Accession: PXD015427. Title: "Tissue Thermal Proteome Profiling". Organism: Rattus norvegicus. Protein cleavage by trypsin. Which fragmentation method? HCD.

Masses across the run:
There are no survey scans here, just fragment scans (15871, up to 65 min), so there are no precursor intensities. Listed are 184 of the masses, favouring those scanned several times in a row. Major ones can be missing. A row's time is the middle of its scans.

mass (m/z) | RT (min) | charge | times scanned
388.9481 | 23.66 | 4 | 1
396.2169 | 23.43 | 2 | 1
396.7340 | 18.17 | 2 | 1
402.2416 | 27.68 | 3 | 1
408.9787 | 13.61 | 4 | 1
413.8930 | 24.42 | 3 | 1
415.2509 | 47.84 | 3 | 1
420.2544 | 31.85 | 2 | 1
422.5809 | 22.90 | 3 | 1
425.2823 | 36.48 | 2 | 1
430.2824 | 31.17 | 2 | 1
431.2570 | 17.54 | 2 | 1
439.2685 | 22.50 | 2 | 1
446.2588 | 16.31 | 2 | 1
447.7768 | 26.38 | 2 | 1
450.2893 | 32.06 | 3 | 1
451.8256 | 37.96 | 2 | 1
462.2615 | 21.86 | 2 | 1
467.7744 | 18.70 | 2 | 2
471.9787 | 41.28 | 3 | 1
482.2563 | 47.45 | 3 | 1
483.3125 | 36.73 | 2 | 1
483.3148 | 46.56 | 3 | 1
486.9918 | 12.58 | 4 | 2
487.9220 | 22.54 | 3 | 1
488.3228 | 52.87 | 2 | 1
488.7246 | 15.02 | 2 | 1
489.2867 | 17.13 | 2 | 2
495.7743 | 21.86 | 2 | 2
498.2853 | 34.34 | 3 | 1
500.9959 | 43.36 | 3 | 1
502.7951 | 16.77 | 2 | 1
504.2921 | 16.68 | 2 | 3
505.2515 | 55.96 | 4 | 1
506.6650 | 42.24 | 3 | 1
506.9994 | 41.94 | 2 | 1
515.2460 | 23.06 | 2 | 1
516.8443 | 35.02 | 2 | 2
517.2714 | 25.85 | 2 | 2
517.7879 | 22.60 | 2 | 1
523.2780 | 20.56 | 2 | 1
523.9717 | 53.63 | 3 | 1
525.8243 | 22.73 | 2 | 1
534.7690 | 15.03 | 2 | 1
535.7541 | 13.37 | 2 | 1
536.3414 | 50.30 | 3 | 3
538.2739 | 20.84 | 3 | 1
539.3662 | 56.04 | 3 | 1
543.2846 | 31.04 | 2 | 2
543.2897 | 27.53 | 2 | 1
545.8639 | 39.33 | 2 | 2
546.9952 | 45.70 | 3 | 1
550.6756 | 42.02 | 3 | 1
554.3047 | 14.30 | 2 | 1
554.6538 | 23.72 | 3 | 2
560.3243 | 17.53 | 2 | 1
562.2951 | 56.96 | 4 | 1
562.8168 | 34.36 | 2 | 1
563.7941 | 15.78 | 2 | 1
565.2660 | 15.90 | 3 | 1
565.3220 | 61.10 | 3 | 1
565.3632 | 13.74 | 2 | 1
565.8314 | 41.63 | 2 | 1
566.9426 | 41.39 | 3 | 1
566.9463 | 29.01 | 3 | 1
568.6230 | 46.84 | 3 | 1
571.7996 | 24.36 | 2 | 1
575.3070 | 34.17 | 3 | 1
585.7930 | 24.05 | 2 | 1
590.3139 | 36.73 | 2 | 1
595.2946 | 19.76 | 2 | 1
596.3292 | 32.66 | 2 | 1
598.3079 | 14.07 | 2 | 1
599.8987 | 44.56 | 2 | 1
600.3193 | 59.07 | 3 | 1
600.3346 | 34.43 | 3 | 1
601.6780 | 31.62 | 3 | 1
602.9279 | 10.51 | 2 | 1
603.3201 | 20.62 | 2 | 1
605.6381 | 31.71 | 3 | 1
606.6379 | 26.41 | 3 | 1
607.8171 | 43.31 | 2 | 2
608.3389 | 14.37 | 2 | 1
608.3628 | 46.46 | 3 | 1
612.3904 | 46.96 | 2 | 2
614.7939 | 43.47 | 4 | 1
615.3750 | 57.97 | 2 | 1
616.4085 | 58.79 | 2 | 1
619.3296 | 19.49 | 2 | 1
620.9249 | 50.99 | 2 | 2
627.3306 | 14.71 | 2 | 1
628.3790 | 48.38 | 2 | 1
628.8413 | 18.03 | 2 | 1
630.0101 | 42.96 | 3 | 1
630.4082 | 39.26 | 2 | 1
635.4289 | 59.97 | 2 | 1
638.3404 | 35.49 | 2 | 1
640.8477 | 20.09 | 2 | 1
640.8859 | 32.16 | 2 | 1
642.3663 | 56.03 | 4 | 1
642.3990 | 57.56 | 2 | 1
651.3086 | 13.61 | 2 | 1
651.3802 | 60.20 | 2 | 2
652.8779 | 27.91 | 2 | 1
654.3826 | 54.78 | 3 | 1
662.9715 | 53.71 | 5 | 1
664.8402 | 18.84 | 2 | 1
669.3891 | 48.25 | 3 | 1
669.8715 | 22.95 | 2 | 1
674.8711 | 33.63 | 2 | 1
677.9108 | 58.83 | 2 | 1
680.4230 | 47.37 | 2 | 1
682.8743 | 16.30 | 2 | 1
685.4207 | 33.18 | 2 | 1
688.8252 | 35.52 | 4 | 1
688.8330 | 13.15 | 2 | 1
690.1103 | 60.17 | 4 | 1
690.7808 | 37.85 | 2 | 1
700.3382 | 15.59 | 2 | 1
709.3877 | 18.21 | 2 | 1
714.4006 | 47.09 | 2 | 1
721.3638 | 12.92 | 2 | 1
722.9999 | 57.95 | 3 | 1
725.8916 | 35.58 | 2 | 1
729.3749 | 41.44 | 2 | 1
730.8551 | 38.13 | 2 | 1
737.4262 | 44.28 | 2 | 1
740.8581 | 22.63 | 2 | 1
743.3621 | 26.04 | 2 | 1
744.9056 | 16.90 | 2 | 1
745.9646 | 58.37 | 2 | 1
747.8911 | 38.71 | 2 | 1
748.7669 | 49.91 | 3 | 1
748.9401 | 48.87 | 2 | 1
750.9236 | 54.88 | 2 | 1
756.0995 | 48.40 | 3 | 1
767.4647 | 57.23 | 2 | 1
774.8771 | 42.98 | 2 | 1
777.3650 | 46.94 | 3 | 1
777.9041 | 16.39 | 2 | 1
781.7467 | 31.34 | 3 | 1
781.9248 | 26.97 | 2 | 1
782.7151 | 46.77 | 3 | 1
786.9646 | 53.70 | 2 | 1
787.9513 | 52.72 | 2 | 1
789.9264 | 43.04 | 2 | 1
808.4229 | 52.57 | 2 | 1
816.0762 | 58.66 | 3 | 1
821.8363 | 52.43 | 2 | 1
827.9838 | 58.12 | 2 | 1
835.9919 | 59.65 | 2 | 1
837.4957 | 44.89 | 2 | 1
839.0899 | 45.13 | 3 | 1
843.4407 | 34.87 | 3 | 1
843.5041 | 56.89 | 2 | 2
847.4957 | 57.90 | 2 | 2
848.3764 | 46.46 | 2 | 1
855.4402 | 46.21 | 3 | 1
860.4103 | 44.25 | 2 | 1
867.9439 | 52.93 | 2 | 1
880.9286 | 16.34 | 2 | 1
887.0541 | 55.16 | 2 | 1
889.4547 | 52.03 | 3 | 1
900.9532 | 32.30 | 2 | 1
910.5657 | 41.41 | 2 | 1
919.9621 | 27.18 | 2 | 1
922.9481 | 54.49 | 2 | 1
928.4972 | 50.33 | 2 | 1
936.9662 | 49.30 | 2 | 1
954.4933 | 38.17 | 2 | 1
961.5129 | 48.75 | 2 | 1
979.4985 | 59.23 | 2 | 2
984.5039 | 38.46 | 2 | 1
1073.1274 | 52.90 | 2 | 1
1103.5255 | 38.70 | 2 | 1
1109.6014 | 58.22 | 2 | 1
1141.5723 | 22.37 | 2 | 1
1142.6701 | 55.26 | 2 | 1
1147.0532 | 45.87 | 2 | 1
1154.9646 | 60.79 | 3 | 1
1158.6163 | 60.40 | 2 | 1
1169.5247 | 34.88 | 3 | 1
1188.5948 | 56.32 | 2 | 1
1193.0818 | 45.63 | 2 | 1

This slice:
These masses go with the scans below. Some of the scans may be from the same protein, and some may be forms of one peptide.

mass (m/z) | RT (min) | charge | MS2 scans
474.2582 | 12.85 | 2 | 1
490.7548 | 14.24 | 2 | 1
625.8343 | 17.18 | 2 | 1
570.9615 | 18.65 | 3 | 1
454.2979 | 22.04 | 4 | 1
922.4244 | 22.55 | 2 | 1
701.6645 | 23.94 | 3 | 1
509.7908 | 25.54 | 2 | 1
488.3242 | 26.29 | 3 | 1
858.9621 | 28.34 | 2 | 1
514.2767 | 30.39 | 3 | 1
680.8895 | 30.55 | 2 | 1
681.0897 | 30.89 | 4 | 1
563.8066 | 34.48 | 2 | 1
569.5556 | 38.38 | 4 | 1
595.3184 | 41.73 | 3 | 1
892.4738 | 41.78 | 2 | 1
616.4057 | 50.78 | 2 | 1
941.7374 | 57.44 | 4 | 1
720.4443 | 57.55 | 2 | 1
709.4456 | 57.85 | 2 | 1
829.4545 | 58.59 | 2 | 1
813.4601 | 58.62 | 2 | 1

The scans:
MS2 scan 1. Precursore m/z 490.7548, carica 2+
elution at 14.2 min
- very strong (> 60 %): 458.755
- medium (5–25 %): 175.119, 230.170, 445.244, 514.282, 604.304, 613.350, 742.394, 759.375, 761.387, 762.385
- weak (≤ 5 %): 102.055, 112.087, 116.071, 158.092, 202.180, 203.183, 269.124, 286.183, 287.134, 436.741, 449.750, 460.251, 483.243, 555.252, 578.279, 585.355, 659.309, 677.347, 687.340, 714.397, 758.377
Shortlist:
1. (tmt)-M(ox)GSGVER - very high
Annotation:
102.055 imm E
112.087 imm R-17
158.092 y(1)-17
175.119 y(1)
230.170 whole tag
287.134 y(2)-17
458.755 precursor-64^2+
460.251 y(4)
514.282 b(4)-64
578.279 b(4)
604.304 y(6)
613.350 b(5)-64
677.347 b(5)
742.394 b(6)-64

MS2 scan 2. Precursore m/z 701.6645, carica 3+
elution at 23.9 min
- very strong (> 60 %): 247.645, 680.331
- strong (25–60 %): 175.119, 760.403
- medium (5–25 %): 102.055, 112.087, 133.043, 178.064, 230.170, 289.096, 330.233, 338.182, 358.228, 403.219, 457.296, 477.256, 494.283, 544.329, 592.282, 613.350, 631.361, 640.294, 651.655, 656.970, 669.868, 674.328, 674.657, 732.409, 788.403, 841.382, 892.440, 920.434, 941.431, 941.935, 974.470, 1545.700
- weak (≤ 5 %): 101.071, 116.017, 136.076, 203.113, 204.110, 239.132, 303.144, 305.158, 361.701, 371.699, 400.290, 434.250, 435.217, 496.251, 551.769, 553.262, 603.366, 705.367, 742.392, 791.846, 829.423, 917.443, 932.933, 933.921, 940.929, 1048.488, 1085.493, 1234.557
Shortlist:
1. (tmt)-QVSSEC(cam)QGEM(ox)LDYRR - very high
Annotation:
101.071 imm Q
102.055 imm E
112.087 imm R-17
133.043 imm C(cam)
136.076 imm Y
175.119 y(1)
230.170 whole tag
239.132 y(3)-17^2+
247.645 y(3)^2+
289.096 internal-C(cam)Q
305.158 y(4)^2+
330.233 a(1)
358.228 b(1)
361.701 y(5)^2+
403.219 y(6)-64^2+
435.217 y(6)^2+
457.296 b(2)
477.256 y(3)-17
494.283 y(3)
544.329 b(3)
592.282 y(9)^2+
603.366 a(4)
613.350 b(4)-18
631.361 b(4)
680.331 precursor-64^3+
705.367 y(5)-17
732.409 a(5)
742.392 b(5)-18
760.403 b(5)
892.440 a(6)
920.434 b(6)
1048.488 b(7)
1234.557 b(9)
1545.700 b(12)-64

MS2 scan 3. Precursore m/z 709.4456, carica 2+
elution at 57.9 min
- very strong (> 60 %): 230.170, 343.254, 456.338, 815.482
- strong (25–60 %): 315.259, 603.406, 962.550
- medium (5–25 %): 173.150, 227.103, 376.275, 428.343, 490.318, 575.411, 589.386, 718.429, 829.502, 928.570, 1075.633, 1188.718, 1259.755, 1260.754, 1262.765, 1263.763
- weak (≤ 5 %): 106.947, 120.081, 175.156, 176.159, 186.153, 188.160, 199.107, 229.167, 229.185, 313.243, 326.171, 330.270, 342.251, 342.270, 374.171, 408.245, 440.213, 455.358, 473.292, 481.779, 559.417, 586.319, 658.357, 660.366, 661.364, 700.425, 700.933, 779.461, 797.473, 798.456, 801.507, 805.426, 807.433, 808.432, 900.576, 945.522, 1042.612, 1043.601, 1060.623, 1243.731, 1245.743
Shortlist:
1. (tmt)-LIFPEVNK(tmt) - very high
Annotation:
120.081 imm F
199.107 internal-PE-28
227.103 internal-PE
230.170 whole tag
315.259 a(1)
326.171 internal-PEV
343.254 b(1)
374.171 internal-FPE
376.275 y(1)
408.245 y(5)^2+
428.343 a(2)
440.213 internal-PEVN
456.338 b(2)
473.292 y(2)-17
481.779 y(6)^2+
490.318 y(2)
575.411 a(3)
589.386 y(3)
603.406 b(3)
700.425 y(4)-18
700.933 precursor-17^2+
718.429 y(4)
797.473 y(5)-18
798.456 y(5)-17
801.507 a(5)
815.482 y(5)
829.502 b(5)
900.576 a(6)
928.570 b(6)
945.522 y(6)-17
962.550 y(6)
1042.612 b(7)
1075.633 y(7)

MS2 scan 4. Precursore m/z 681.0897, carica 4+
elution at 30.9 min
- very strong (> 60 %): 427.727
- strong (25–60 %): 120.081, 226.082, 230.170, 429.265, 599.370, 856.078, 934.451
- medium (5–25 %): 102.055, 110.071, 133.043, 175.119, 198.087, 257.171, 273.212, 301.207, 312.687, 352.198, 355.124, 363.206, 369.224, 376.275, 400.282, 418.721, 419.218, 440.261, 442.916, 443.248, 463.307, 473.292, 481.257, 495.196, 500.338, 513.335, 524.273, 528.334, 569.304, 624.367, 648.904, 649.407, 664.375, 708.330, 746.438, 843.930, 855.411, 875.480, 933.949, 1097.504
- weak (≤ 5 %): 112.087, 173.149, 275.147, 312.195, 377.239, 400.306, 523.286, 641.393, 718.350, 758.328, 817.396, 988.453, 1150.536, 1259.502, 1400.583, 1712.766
Shortlist:
1. (tmt)-AQVAFEC(cam)DEDK(tmt)DEREAPPR selected as M+1 - very high
Annotation:
102.055 imm E
112.087 imm R-17
120.081 imm F
133.043 imm C(cam)
175.119 y(1)
230.170 whole tag
273.212 a(1)
301.207 b(1)
352.198 y(3)-17
363.206 y(6)^2+
369.224 y(3)
418.721 y(7)-18^2+
419.218 y(7)-17^2+
427.727 y(7)^2+
429.265 b(2)
440.261 y(4)
442.916 y(9)^3+
443.248 y(9)^3+ isotope
473.292 internal-DK(tmt)
481.257 y(10)^3+
500.338 a(3)
524.273 y(11)^3+
528.334 b(3)
569.304 y(5)
599.370 b(4)
746.438 b(5)
875.480 b(6)
933.949 b(12)^2+
934.451 b(12)^2+ isotope
1150.536 b(8)

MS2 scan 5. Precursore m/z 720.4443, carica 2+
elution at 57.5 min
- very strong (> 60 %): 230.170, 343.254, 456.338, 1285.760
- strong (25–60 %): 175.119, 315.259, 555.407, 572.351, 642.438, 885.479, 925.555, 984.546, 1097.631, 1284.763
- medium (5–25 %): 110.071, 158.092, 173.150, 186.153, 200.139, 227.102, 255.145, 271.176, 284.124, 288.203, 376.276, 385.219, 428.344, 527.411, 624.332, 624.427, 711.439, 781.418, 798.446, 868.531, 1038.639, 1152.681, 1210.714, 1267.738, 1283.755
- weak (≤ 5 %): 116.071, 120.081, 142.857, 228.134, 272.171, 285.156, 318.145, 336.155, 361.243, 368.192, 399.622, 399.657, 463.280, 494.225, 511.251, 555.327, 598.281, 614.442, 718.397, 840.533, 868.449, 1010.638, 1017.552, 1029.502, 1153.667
Shortlist:
1. (tmt)-LLVSPEGLNIR - very high
Annotation:
158.092 y(1)-17
175.119 y(1)
200.139 internal-LN-28
227.102 internal-PE
228.134 internal-LN
230.170 whole tag
271.176 y(2)-17
284.124 internal-PEG
285.156 internal-GLN
288.203 y(2)
315.259 a(1)
343.254 b(1)
385.219 y(3)-17
428.344 a(2)
456.338 b(2)
511.251 internal-PEGLN
527.411 a(3)
555.327 y(5)-17
555.407 b(3)
572.351 y(5)
614.442 a(4)
624.332 internal-PEGLNI
624.427 b(4)-18
642.438 b(4)
711.439 precursor-18^2+
781.418 y(7)-17
798.446 y(7)
840.533 a(6)
868.449 y(8)-17
868.531 b(6)
885.479 y(8)
925.555 b(7)
984.546 y(9)
1010.638 a(8)
1038.639 b(8)
1097.631 y(10)
1152.681 b(9)

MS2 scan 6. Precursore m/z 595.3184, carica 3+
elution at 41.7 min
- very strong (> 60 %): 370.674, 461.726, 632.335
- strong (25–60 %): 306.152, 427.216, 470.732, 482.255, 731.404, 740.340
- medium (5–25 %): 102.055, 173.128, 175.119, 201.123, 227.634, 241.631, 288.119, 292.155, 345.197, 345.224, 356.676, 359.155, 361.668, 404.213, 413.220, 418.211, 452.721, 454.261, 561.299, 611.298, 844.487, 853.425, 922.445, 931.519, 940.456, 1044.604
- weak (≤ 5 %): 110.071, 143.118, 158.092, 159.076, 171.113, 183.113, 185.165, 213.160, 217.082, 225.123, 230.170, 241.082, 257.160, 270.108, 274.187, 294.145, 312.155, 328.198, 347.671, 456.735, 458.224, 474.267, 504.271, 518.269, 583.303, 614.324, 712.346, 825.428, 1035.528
Shortlist:
1. (tmt)-DHEELSLVASEAVR - very high
Annotation:
102.055 imm E
110.071 imm H
143.118 internal-VA-28
158.092 y(1)-17
159.076 internal-AS
171.113 internal-VA
173.128 internal-LS-28
175.119 y(1)
183.113 internal-LS-18
185.165 internal-LV-28
201.123 internal-LS
213.160 internal-LV
217.082 internal-SE
230.170 whole tag
241.631 b(2)^2+
257.160 y(2)-17
270.108 internal-ASE-18
274.187 y(2)
288.119 internal-ASE
306.152 b(3)^2+
328.198 y(3)-17
345.197 b(1)
345.224 y(3)
359.155 internal-ASEA
361.668 b(4)-18^2+
370.674 b(4)^2+
418.211 b(5)-18^2+
427.216 b(5)^2+
454.261 a(2)
461.726 b(6)-18^2+
470.732 b(6)^2+
474.267 y(4)
482.255 b(2)
518.269 b(7)-18^2+
561.299 y(5)
583.303 a(3)
611.298 b(3)
614.324 y(6)-18
632.335 y(6)
712.346 a(4)
731.404 y(7)
740.340 b(4)
825.428 a(5)
844.487 y(8)
853.425 b(5)
922.445 b(6)-18
931.519 y(9)
940.456 b(6)
1035.528 b(7)-18
1044.604 y(10)

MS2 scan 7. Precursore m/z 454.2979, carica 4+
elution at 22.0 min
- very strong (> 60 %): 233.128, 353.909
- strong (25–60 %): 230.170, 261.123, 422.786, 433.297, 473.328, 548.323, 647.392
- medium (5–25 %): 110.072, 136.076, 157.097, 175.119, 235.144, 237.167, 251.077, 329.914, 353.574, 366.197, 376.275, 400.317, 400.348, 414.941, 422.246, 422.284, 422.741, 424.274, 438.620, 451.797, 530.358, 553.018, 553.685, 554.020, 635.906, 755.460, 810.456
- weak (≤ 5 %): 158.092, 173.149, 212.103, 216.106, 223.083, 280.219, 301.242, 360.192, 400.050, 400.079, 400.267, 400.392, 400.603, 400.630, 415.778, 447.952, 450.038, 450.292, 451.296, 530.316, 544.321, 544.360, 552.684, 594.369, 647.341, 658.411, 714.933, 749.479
Shortlist:
1. (tmt)-K(tmt)K(tmt)DPNAPK(tmt) - very high
Annotation:
230.170 whole tag
237.167 y(2)^2+
353.909 b(3)^3+
376.275 y(1)
424.274 b(5)^3+
447.952 b(6)^3+
450.038 precursor-17^4+
450.292 precursor-17^4+ isotope
473.328 y(2)
530.358 b(3)^2+
544.360 y(3)
635.906 b(5)^2+
658.411 y(4)
755.460 y(5)

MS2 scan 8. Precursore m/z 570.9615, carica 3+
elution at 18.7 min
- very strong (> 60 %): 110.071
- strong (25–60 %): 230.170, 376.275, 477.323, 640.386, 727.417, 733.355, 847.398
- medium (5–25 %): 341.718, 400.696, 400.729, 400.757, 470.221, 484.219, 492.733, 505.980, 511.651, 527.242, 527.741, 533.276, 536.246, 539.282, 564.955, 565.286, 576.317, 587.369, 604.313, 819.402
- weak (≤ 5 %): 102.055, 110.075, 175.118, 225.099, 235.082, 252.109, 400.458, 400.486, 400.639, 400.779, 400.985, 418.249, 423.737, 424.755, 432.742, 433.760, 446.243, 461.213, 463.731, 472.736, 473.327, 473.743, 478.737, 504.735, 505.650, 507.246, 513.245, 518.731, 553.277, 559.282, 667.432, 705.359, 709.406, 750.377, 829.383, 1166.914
Shortlist:
1. (tmt)-SESAENHSYTK(tmt) - very high
Annotation:
102.055 imm E
110.071 imm H
225.099 internal-HS
230.170 whole tag
252.109 internal-NH
376.275 y(1)
418.249 a(2)
423.737 y(5)-18^2+
432.742 y(5)^2+
446.243 b(2)
477.323 y(2)
484.219 b(7)-17^2+
492.733 b(7)^2+
527.242 b(8)-18^2+
527.741 b(8)-18^2+ isotope
533.276 b(3)
536.246 b(8)^2+
564.955 precursor-18^3+
565.286 precursor-17^3+
576.317 a(4)
604.313 b(4)
640.386 y(3)
705.359 a(5)
709.406 y(4)-18
727.417 y(4)
733.355 b(5)
819.402 a(6)
829.383 b(6)-18
847.398 b(6)

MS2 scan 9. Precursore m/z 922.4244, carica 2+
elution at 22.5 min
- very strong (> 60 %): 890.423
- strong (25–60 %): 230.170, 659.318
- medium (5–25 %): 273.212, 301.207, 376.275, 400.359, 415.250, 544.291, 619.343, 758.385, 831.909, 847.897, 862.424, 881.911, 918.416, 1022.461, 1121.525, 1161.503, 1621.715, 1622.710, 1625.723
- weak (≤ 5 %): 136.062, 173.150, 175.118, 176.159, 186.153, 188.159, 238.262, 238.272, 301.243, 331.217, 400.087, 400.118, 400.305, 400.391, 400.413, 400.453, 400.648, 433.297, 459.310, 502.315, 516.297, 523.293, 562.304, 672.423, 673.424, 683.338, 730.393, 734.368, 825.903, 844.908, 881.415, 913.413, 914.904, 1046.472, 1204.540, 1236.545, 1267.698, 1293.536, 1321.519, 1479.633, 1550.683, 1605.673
Shortlist:
1. (tmt)-ANEDVC(cam)QDC(cam)M(ox)K(tmt) - very high
Annotation:
230.170 whole tag
273.212 a(1)
301.207 b(1)
376.275 y(1)
415.250 b(2)
459.310 y(2)-64
516.297 a(3)
544.291 b(3)
619.343 y(3)-64
659.318 b(4)
683.338 y(3)
730.393 a(5)
734.368 y(4)-64
758.385 b(5)
862.424 y(5)-64
890.423 a(6)
913.413 precursor-18^2+
918.416 b(6)
1022.461 y(6)-64
1046.472 b(7)
1121.525 y(7)-64
1161.503 b(8)
1236.545 y(8)-64
1293.536 a(9)
1321.519 b(9)
1479.633 y(10)-64

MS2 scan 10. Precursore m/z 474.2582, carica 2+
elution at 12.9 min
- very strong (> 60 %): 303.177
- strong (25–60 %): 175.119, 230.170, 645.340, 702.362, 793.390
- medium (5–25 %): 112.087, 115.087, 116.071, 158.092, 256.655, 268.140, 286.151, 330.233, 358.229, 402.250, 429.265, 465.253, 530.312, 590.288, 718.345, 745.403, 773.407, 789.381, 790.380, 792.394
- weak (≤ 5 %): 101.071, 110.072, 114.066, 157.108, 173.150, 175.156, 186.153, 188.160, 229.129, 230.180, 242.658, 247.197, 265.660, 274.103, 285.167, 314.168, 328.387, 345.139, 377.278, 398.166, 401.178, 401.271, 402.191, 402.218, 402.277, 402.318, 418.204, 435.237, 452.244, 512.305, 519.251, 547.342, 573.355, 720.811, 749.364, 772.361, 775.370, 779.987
Shortlist:
1. (tmt)-QATDGAR - very high
Annotation:
101.071 imm Q
112.087 imm R-17
157.108 y(1)-18
158.092 y(1)-17
175.119 y(1)
229.129 y(2)-17
230.170 whole tag
274.103 internal-TDG
285.167 y(3)-18
286.151 y(3)-17
303.177 y(3)
330.233 a(1)
345.139 internal-ATDG
358.229 b(1)
401.178 y(4)-17
401.271 a(2)
418.204 y(4)
429.265 b(2)
465.253 precursor-18^2+
512.305 b(3)-18
519.251 y(5)
530.312 b(3)
590.288 y(6)
645.340 b(4)
702.362 b(5)

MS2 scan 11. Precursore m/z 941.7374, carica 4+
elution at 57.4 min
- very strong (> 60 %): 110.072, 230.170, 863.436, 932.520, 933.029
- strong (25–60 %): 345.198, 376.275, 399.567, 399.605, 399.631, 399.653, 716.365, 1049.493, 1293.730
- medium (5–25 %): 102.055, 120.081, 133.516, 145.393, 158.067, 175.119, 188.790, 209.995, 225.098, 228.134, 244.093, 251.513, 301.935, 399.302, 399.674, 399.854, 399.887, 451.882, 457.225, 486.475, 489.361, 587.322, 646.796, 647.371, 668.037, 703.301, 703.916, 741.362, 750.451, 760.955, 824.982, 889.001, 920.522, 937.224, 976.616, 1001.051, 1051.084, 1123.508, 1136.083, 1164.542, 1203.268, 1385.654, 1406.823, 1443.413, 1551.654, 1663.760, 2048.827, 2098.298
Shortlist:
1. (tmt)-DLEEFGENEEEIVHSQELLSTEENK(tmt)K(tmt) selected as M+1 - high
Annotation:
102.055 imm E
110.072 imm H
120.081 imm F
225.098 internal-HS
230.170 whole tag
244.093 internal-EN
345.198 b(1)
376.275 y(1)
587.322 b(3)
647.371 y(7)^2+
703.916 y(8)^2+
716.365 b(4)
824.982 y(10)^2+
863.436 b(5)
889.001 y(11)^2+
932.520 y(12)^2+
933.029 y(12)^2+ isotope
937.224 precursor-17^4+
976.616 y(4)
1001.051 y(13)^2+
1049.493 b(7)
1293.730 y(7)
1385.654 b(22)-17^2+
1406.823 y(8)
1663.760 b(12)

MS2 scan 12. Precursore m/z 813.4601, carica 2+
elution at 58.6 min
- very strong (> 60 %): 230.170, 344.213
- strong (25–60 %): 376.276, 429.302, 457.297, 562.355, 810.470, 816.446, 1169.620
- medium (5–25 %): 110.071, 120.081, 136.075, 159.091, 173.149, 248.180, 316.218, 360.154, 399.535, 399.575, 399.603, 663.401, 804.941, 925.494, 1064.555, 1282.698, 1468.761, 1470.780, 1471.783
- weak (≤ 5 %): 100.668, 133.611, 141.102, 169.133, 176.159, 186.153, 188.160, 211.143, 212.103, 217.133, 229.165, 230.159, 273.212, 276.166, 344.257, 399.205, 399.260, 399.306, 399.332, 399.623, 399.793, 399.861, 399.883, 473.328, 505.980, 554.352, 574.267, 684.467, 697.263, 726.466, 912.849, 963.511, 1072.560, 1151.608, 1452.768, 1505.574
Shortlist:
1. (tmt)-NLPFDFTWK(tmt) - very high
Annotation:
120.081 imm F
159.091 imm W
211.143 internal-LP
230.170 whole tag
316.218 a(1)
344.213 b(1)
360.154 internal-PFD
376.276 y(1)
429.302 a(2)
457.297 b(2)
554.352 b(3)
562.355 y(2)
663.401 y(3)
804.941 precursor-17^2+
810.470 y(4)
816.446 b(5)
925.494 y(5)
963.511 b(6)
1064.555 b(7)
1072.560 y(6)
1151.608 y(7)-18
1169.620 y(7)
1282.698 y(8)

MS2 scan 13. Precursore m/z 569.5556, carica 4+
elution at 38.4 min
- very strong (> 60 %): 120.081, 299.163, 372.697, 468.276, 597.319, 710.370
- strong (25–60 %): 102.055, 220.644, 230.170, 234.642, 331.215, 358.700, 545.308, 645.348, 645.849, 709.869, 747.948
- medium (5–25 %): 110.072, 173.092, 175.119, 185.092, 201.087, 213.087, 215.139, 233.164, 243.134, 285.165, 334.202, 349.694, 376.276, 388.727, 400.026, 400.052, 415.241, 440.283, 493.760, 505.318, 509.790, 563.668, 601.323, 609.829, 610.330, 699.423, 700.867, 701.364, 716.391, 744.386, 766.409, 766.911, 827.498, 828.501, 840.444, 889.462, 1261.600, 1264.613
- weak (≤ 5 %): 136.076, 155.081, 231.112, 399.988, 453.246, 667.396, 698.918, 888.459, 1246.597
Shortlist:
1. (tmt)-THEFIEAEAIEDREK(tmt) - very high
Annotation:
102.055 imm E
110.072 imm H
120.081 imm F
173.092 internal-EA-28
201.087 internal-EA
215.139 internal-IE-28
230.170 whole tag
234.642 b(2)^2+
243.134 internal-IE
299.163 b(3)^2+
331.215 b(1)
372.697 b(4)^2+
376.276 y(1)
388.727 y(4)^2+
440.283 a(2)
453.246 y(5)^2+
468.276 b(2)
493.760 b(6)^2+
505.318 y(2)
509.790 y(6)^2+
545.308 y(7)^2+
597.319 b(3)
609.829 y(8)^2+
645.348 y(9)^2+
645.849 y(9)^2+ isotope
700.867 y(10)-18^2+
701.364 y(10)-18^2+ isotope
709.869 y(10)^2+
710.370 y(10)^2+ isotope
716.391 a(4)
744.386 b(4)
766.409 y(11)^2+
888.459 y(5)-17

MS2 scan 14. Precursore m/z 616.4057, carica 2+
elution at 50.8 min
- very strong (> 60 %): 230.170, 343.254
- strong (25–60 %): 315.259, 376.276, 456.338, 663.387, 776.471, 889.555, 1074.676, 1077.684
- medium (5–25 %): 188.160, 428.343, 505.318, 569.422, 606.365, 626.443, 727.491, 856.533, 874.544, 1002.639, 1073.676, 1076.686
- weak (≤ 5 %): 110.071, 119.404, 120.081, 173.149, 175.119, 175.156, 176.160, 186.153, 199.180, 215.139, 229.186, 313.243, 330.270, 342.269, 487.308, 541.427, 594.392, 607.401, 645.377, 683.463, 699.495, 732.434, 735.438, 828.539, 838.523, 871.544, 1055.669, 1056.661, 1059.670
Shortlist:
1. (tmt)-LLLGTEK(tmt) - very high
Annotation:
230.170 whole tag
315.259 a(1)
343.254 b(1)
376.276 y(1)
428.343 a(2)
456.338 b(2)
487.308 y(2)-18
505.318 y(2)
541.427 a(3)
569.422 b(3)
606.365 y(3)
607.401 precursor-18^2+
626.443 b(4)
645.377 y(4)-18
663.387 y(4)
699.495 a(5)
727.491 b(5)
776.471 y(5)
828.539 a(6)
838.523 b(6)-18
856.533 b(6)
871.544 y(6)-18
889.555 y(6)

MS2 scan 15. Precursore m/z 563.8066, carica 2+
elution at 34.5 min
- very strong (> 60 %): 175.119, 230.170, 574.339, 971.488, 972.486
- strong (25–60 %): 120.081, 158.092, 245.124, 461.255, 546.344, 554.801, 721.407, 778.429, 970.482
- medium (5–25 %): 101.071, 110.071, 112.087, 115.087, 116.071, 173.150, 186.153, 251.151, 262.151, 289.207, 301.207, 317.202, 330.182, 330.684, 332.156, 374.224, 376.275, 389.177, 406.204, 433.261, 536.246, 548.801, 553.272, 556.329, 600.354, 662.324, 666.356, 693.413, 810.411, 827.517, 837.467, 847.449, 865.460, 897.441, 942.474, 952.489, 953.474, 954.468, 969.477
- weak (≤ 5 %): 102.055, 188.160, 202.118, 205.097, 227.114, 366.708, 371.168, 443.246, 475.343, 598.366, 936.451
Shortlist:
1. (tmt)-SGSLFGSSR - very high
Annotation:
112.087 imm R-17
120.081 imm F
158.092 y(1)-17
175.119 y(1)
205.097 internal-FG
230.170 whole tag
245.124 y(2)-17
262.151 y(2)
289.207 a(1)
317.202 b(1)
332.156 y(3)-17
374.224 b(2)
389.177 y(4)-17
406.204 y(4)
433.261 a(3)
443.246 b(3)-18
461.255 b(3)
536.246 y(5)-17
546.344 a(4)
553.272 y(5)
554.801 precursor-18^2+
556.329 b(4)-18
574.339 b(4)
666.356 y(6)
693.413 a(5)
721.407 b(5)
778.429 b(6)
810.411 y(8)
837.467 a(7)
847.449 b(7)-18
865.460 b(7)
952.489 b(8)

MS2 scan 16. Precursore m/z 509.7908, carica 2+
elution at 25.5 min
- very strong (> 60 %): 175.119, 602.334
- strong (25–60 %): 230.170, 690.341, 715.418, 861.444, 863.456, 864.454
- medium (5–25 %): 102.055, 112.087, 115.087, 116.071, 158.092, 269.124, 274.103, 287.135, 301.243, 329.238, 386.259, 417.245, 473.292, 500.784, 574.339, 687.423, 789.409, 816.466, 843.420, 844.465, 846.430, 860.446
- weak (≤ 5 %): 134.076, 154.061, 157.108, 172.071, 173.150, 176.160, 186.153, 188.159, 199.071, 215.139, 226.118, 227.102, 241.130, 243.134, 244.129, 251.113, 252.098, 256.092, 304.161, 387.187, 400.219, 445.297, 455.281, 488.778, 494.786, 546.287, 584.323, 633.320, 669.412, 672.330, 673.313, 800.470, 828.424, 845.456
Shortlist:
1. (tmt)-VGSEIER - very high
Annotation:
102.055 imm E
112.087 imm R-17
157.108 y(1)-18
158.092 y(1)-17
175.119 y(1)
215.139 internal-EI-28
230.170 whole tag
243.134 internal-EI
256.092 internal-GSE-18
274.103 internal-GSE
287.135 y(2)-17
301.243 a(1)
304.161 y(2)
329.238 b(1)
386.259 b(2)
387.187 internal-GSEI
400.219 y(3)-17
417.245 y(3)
445.297 a(3)
455.281 b(3)-18
473.292 b(3)
500.784 precursor-18^2+
546.287 y(4)
574.339 a(4)
584.323 b(4)-18
602.334 b(4)
633.320 y(5)
672.330 y(6)-18
673.313 y(6)-17
687.423 a(5)
690.341 y(6)
715.418 b(5)
816.466 a(6)
844.465 b(6)

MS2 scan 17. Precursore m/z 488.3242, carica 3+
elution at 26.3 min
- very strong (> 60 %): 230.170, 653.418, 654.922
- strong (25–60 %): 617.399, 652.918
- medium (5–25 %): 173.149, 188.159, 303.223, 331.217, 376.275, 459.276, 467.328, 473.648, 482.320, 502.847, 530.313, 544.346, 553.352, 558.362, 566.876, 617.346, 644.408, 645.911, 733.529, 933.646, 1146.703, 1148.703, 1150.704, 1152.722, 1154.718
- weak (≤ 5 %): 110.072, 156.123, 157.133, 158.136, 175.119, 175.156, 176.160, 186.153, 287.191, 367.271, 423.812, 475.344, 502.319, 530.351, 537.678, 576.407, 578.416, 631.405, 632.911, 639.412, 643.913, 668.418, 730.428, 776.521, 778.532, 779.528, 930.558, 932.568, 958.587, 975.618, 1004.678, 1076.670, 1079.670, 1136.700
Shortlist:
1. (tmt)-TQASIK(tmt)K(tmt) - very high
Annotation:
230.170 whole tag
303.223 a(1)
331.217 b(1)
367.271 y(2)^2+
376.275 y(1)
423.812 y(3)^2+
459.276 b(2)
467.328 y(4)^2+
482.320 precursor-18^3+
502.319 a(3)
502.847 y(5)^2+
530.313 b(3)
544.346 b(6)^2+
558.362 y(6)-17^2+
566.876 y(6)^2+
617.346 b(4)
730.428 b(5)
733.529 y(2)
933.646 y(4)
1004.678 y(5)

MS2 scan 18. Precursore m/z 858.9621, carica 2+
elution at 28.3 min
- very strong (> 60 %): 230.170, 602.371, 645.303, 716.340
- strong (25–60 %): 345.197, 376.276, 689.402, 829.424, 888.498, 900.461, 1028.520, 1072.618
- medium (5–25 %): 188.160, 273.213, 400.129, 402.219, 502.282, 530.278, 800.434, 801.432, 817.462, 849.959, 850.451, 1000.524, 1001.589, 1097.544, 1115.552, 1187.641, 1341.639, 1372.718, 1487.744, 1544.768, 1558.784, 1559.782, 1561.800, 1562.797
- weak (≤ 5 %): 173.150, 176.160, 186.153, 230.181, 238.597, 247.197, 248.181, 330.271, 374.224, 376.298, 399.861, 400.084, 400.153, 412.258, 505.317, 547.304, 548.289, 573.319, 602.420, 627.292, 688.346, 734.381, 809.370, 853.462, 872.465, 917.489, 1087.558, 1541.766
Shortlist:
1. (tmt)-DGQDAIAQSPEK(tmt) - very high
Annotation:
230.170 whole tag
345.197 b(1)
374.224 a(2)
376.276 y(1)
402.219 b(2)
502.282 a(3)
505.317 y(2)
530.278 b(3)
602.371 y(3)
627.292 b(4)-18
645.303 b(4)
688.346 a(5)
689.402 y(4)
716.340 b(5)
800.434 y(5)-17
801.432 a(6)
817.462 y(5)
829.424 b(6)
849.959 precursor-18^2+
850.451 precursor-17^2+
872.465 a(7)
888.498 y(6)
900.461 b(7)
1000.524 a(8)
1001.589 y(7)
1028.520 b(8)
1072.618 y(8)
1087.558 a(9)
1097.544 b(9)-18
1115.552 b(9)
1187.641 y(9)
1341.639 b(11)
1372.718 y(11)

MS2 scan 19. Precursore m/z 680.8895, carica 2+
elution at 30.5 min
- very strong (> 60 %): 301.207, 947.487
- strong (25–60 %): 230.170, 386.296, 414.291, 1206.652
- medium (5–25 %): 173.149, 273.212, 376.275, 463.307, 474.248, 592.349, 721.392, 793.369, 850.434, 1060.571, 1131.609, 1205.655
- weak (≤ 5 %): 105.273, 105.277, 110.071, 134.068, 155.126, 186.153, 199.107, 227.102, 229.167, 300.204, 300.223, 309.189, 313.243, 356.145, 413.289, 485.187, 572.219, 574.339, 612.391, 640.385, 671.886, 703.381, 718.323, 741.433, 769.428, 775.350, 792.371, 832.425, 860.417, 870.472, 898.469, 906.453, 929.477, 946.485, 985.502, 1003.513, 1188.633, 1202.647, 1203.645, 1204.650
Shortlist:
1. (tmt)-AIPEEESK(tmt) - very high
Annotation:
199.107 internal-PE-28
227.102 internal-PE
230.170 whole tag
273.212 a(1)
301.207 b(1)
356.145 internal-PEE
376.275 y(1)
386.296 a(2)
414.291 b(2)
463.307 y(2)
474.248 y(6)^2+
485.187 internal-PEEE
572.219 internal-PEEES
574.339 y(3)-18
592.349 y(3)
612.391 a(4)
640.385 b(4)
671.886 precursor-18^2+
703.381 y(4)-18
721.392 y(4)
741.433 a(5)
769.428 b(5)
832.425 y(5)-18
850.434 y(5)
870.472 a(6)
898.469 b(6)
929.477 y(6)-18
947.487 y(6)
985.502 b(7)
1060.571 y(7)

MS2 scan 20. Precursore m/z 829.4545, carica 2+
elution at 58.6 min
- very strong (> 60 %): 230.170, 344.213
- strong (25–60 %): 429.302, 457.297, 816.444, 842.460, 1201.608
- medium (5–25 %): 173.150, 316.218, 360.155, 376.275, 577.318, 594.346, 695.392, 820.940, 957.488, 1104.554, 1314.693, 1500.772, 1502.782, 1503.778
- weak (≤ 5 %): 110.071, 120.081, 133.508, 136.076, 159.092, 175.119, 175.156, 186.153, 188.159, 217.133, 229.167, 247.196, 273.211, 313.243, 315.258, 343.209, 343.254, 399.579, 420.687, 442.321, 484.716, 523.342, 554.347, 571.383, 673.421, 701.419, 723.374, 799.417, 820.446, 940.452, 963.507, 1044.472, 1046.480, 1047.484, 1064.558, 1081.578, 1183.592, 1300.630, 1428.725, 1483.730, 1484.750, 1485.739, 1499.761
Relative to scan 12, the neutral mass is about 31.99 Da heavier. The peaks in common include that scan's b(1), b(2), b(3), b(5), b(6), b(7) and y(1). Shifted by that mass: that scan's y(2) to 594.346, y(3) to 695.392, y(4) to 842.460, y(5) to 957.488, y(6) to 1104.554.
Shortlist:
1. (tmt)-NLPFDFTW(diox)K(tmt) - high
Annotation:
120.081 imm F
159.092 imm W
230.170 whole tag
316.218 a(1)
344.213 b(1)
360.155 internal-PFD
376.275 y(1)
429.302 a(2)
457.297 b(2)
554.347 b(3)
577.318 y(2)-17
594.346 y(2)
673.421 a(4)
695.392 y(3)
701.419 b(4)
799.417 b(5)-17
816.444 b(5)
820.446 precursor-18^2+
820.940 precursor-17^2+
842.460 y(4)
940.452 y(5)-17
957.488 y(5)
963.507 b(6)
1064.558 b(7)
1104.554 y(6)
1183.592 y(7)-18
1201.608 y(7)
1314.693 y(8)

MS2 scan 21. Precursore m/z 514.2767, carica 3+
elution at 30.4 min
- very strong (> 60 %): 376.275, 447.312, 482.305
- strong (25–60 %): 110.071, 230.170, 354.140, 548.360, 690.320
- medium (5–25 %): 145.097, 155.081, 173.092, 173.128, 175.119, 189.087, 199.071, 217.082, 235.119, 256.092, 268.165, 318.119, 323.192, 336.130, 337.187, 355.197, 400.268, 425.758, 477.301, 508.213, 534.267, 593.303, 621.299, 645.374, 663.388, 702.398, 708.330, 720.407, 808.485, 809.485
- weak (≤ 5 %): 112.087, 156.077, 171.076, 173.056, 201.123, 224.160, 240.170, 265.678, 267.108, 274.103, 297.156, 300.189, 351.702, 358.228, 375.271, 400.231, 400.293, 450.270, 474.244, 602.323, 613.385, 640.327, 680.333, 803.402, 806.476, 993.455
Shortlist:
1. SEHPGLSIGDTAK(tmt) - very high
Annotation:
110.071 imm H
145.097 internal-TA-28
155.081 internal-PG
173.056 internal-GD
173.092 internal-TA
173.128 internal-LS-28
189.087 a(2)
199.071 b(2)-18
201.123 internal-LS
217.082 b(2)
224.160 y(2)^2+
230.170 whole tag
235.119 internal-HP
256.092 internal-GDT-18
265.678 y(3)-18^2+
267.108 internal-EH
268.165 internal-PGL
274.103 internal-GDT
323.192 y(4)-18^2+
336.130 b(3)-18
351.702 y(5)-18^2+
354.140 b(3)
355.197 internal-PGLS
376.275 y(1)
447.312 y(2)
508.213 b(5)
548.360 y(3)
593.303 a(6)
621.299 b(6)
645.374 y(4)-18
663.388 y(4)
680.333 a(7)
690.320 b(7)-18
702.398 y(5)-18
708.330 b(7)
720.407 y(5)
803.402 b(8)-18
993.455 b(10)

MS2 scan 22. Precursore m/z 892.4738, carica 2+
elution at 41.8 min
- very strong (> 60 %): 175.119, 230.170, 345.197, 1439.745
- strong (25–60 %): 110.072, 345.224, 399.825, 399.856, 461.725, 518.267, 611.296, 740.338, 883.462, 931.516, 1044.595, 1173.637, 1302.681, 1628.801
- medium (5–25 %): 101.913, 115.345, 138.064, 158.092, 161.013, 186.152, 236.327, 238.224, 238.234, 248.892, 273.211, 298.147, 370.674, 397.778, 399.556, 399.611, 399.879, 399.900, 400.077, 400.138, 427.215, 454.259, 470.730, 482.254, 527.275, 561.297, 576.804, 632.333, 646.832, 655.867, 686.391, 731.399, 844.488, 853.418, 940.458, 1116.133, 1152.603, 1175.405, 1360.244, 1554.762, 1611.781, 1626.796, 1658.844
Same neutral mass as scan 6, in a different charge state and at about the same time. Shared peaks include that scan's y(1), y(3), y(5), y(6), y(7), y(8), y(9) and y(10).
Shortlist:
1. (tmt)-DHEELSLVASEAVR - very high
Annotation:
110.072 imm H
158.092 y(1)-17
175.119 y(1)
230.170 whole tag
345.197 b(1)
345.224 y(3)
454.259 a(2)
482.254 b(2)
518.267 b(7)-18^2+
527.275 b(7)^2+
561.297 y(5)
576.804 b(8)^2+
611.296 b(3)
632.333 y(6)
646.832 b(10)-18^2+
731.399 y(7)
740.338 b(4)
844.488 y(8)
853.418 b(5)
883.462 precursor-18^2+
931.516 y(9)
940.458 b(6)
1044.595 y(10)
1152.603 b(8)
1173.637 y(11)
1302.681 y(12)

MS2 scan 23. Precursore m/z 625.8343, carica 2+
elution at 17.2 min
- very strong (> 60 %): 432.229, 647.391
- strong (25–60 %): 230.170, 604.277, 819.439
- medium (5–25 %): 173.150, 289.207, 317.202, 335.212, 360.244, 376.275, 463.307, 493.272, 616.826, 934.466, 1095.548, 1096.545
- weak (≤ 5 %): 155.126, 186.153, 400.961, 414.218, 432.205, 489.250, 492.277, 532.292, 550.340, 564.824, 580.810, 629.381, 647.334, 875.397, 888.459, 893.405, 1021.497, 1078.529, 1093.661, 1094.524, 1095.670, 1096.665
Shortlist:
1. (tmt)-SN(deam)GDPSSK(tmt) - very high
Annotation:
230.170 whole tag
289.207 a(1)
317.202 b(1)
376.275 y(1)
414.218 b(2)-18
432.229 b(2)
463.307 y(2)
489.250 b(3)
550.340 y(3)
604.277 b(4)
616.826 precursor-18^2+
629.381 y(4)-18
647.391 y(4)
819.439 y(6)
875.397 b(7)
934.466 y(7)

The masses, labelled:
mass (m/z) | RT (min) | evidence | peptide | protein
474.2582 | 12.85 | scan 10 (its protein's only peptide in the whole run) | (tmt)-QATDGAR | Ostf1 (rests on one peptide)
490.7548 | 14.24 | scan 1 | (tmt)-M(ox)GSGVER | Hnrnpm
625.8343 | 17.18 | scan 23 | (tmt)-SN(deam)GDPSSK(tmt) | Parp14
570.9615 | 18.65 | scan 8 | (tmt)-SESAENHSYTK(tmt) | Erbin
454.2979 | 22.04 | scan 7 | (tmt)-K(tmt)K(tmt)DPNAPK(tmt) | Hmgb2
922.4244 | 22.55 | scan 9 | (tmt)-ANEDVC(cam)QDC(cam)M(ox)K(tmt) | Psap
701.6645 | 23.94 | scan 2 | (tmt)-QVSSEC(cam)QGEM(ox)LDYRR | Glg1
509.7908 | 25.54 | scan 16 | (tmt)-VGSEIER | Hnrnpm
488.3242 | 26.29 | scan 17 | (tmt)-TQASIK(tmt)K(tmt) | Sltm
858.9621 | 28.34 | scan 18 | (tmt)-DGQDAIAQSPEK(tmt) | Sltm
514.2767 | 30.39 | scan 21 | SEHPGLSIGDTAK(tmt) | Hmgb2
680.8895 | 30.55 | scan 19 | (tmt)-AIPEEESK(tmt) | Parp14
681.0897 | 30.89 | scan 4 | (tmt)-AQVAFEC(cam)DEDK(tmt)DEREAPPR selected as M+1 | Erbin
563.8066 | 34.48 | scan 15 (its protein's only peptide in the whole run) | (tmt)-SGSLFGSSR | Anapc1 (rests on one peptide)
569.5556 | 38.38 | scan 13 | (tmt)-THEFIEAEAIEDREK(tmt) | Sltm
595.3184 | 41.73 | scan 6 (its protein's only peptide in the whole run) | (tmt)-DHEELSLVASEAVR | Cpb2 (rests on one peptide)
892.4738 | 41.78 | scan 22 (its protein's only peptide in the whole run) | (tmt)-DHEELSLVASEAVR | Cpb2 (rests on one peptide)
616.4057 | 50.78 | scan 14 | (tmt)-LLLGTEK(tmt) | Psap
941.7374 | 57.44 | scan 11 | (tmt)-DLEEFGENEEEIVHSQELLSTEENK(tmt)K(tmt) selected as M+1 | Sltm
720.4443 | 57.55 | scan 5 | (tmt)-LLVSPEGLNIR | Parp14
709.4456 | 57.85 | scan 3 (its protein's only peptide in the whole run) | (tmt)-LIFPEVNK(tmt) | Cd79a (rests on one peptide)
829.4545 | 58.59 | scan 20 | (tmt)-NLPFDFTW(diox)K(tmt) | Hnrnpm
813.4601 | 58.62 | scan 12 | (tmt)-NLPFDFTWK(tmt) | Hnrnpm

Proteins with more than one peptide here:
- Scans 1, 12, 16 and 20: 3 peptides of Heterogeneous nuclear ribonucleoprotein M (Hnrnpm, Q62826). These scans cover residues 390-396, 471-477 and 619-627 of its 690 residues.
- Scans 4 and 8: 2 peptides of Erbin (Erbin, A0A8I6AE43). These scans cover residues 458-476 and 1010-1020 of its 1451 residues.
- Scans 5, 19 and 23: 3 peptides of Poly [ADP-ribose] polymerase (Parp14, F1LZ05). These scans cover residues 102-109, 994-1004 and 1178-1185 of its 1787 residues.
- Scans 7 and 21: 2 peptides of High mobility group protein B2 (Hmgb2, P52925). These scans cover residues 89-96 and 115-127 of its 210 residues.
- Scans 9 and 14: 2 peptides of Prosaposin (Psap, P10960). These scans cover residues 192-202 and 518-524 of its 554 residues.
- Scans 11, 13, 17 and 18: 4 peptides of SAFB-like transcription modulator (Sltm, A0A0G2K904). These scans cover residues 127-167, 283-294 and 497-503 of its 1034 residues.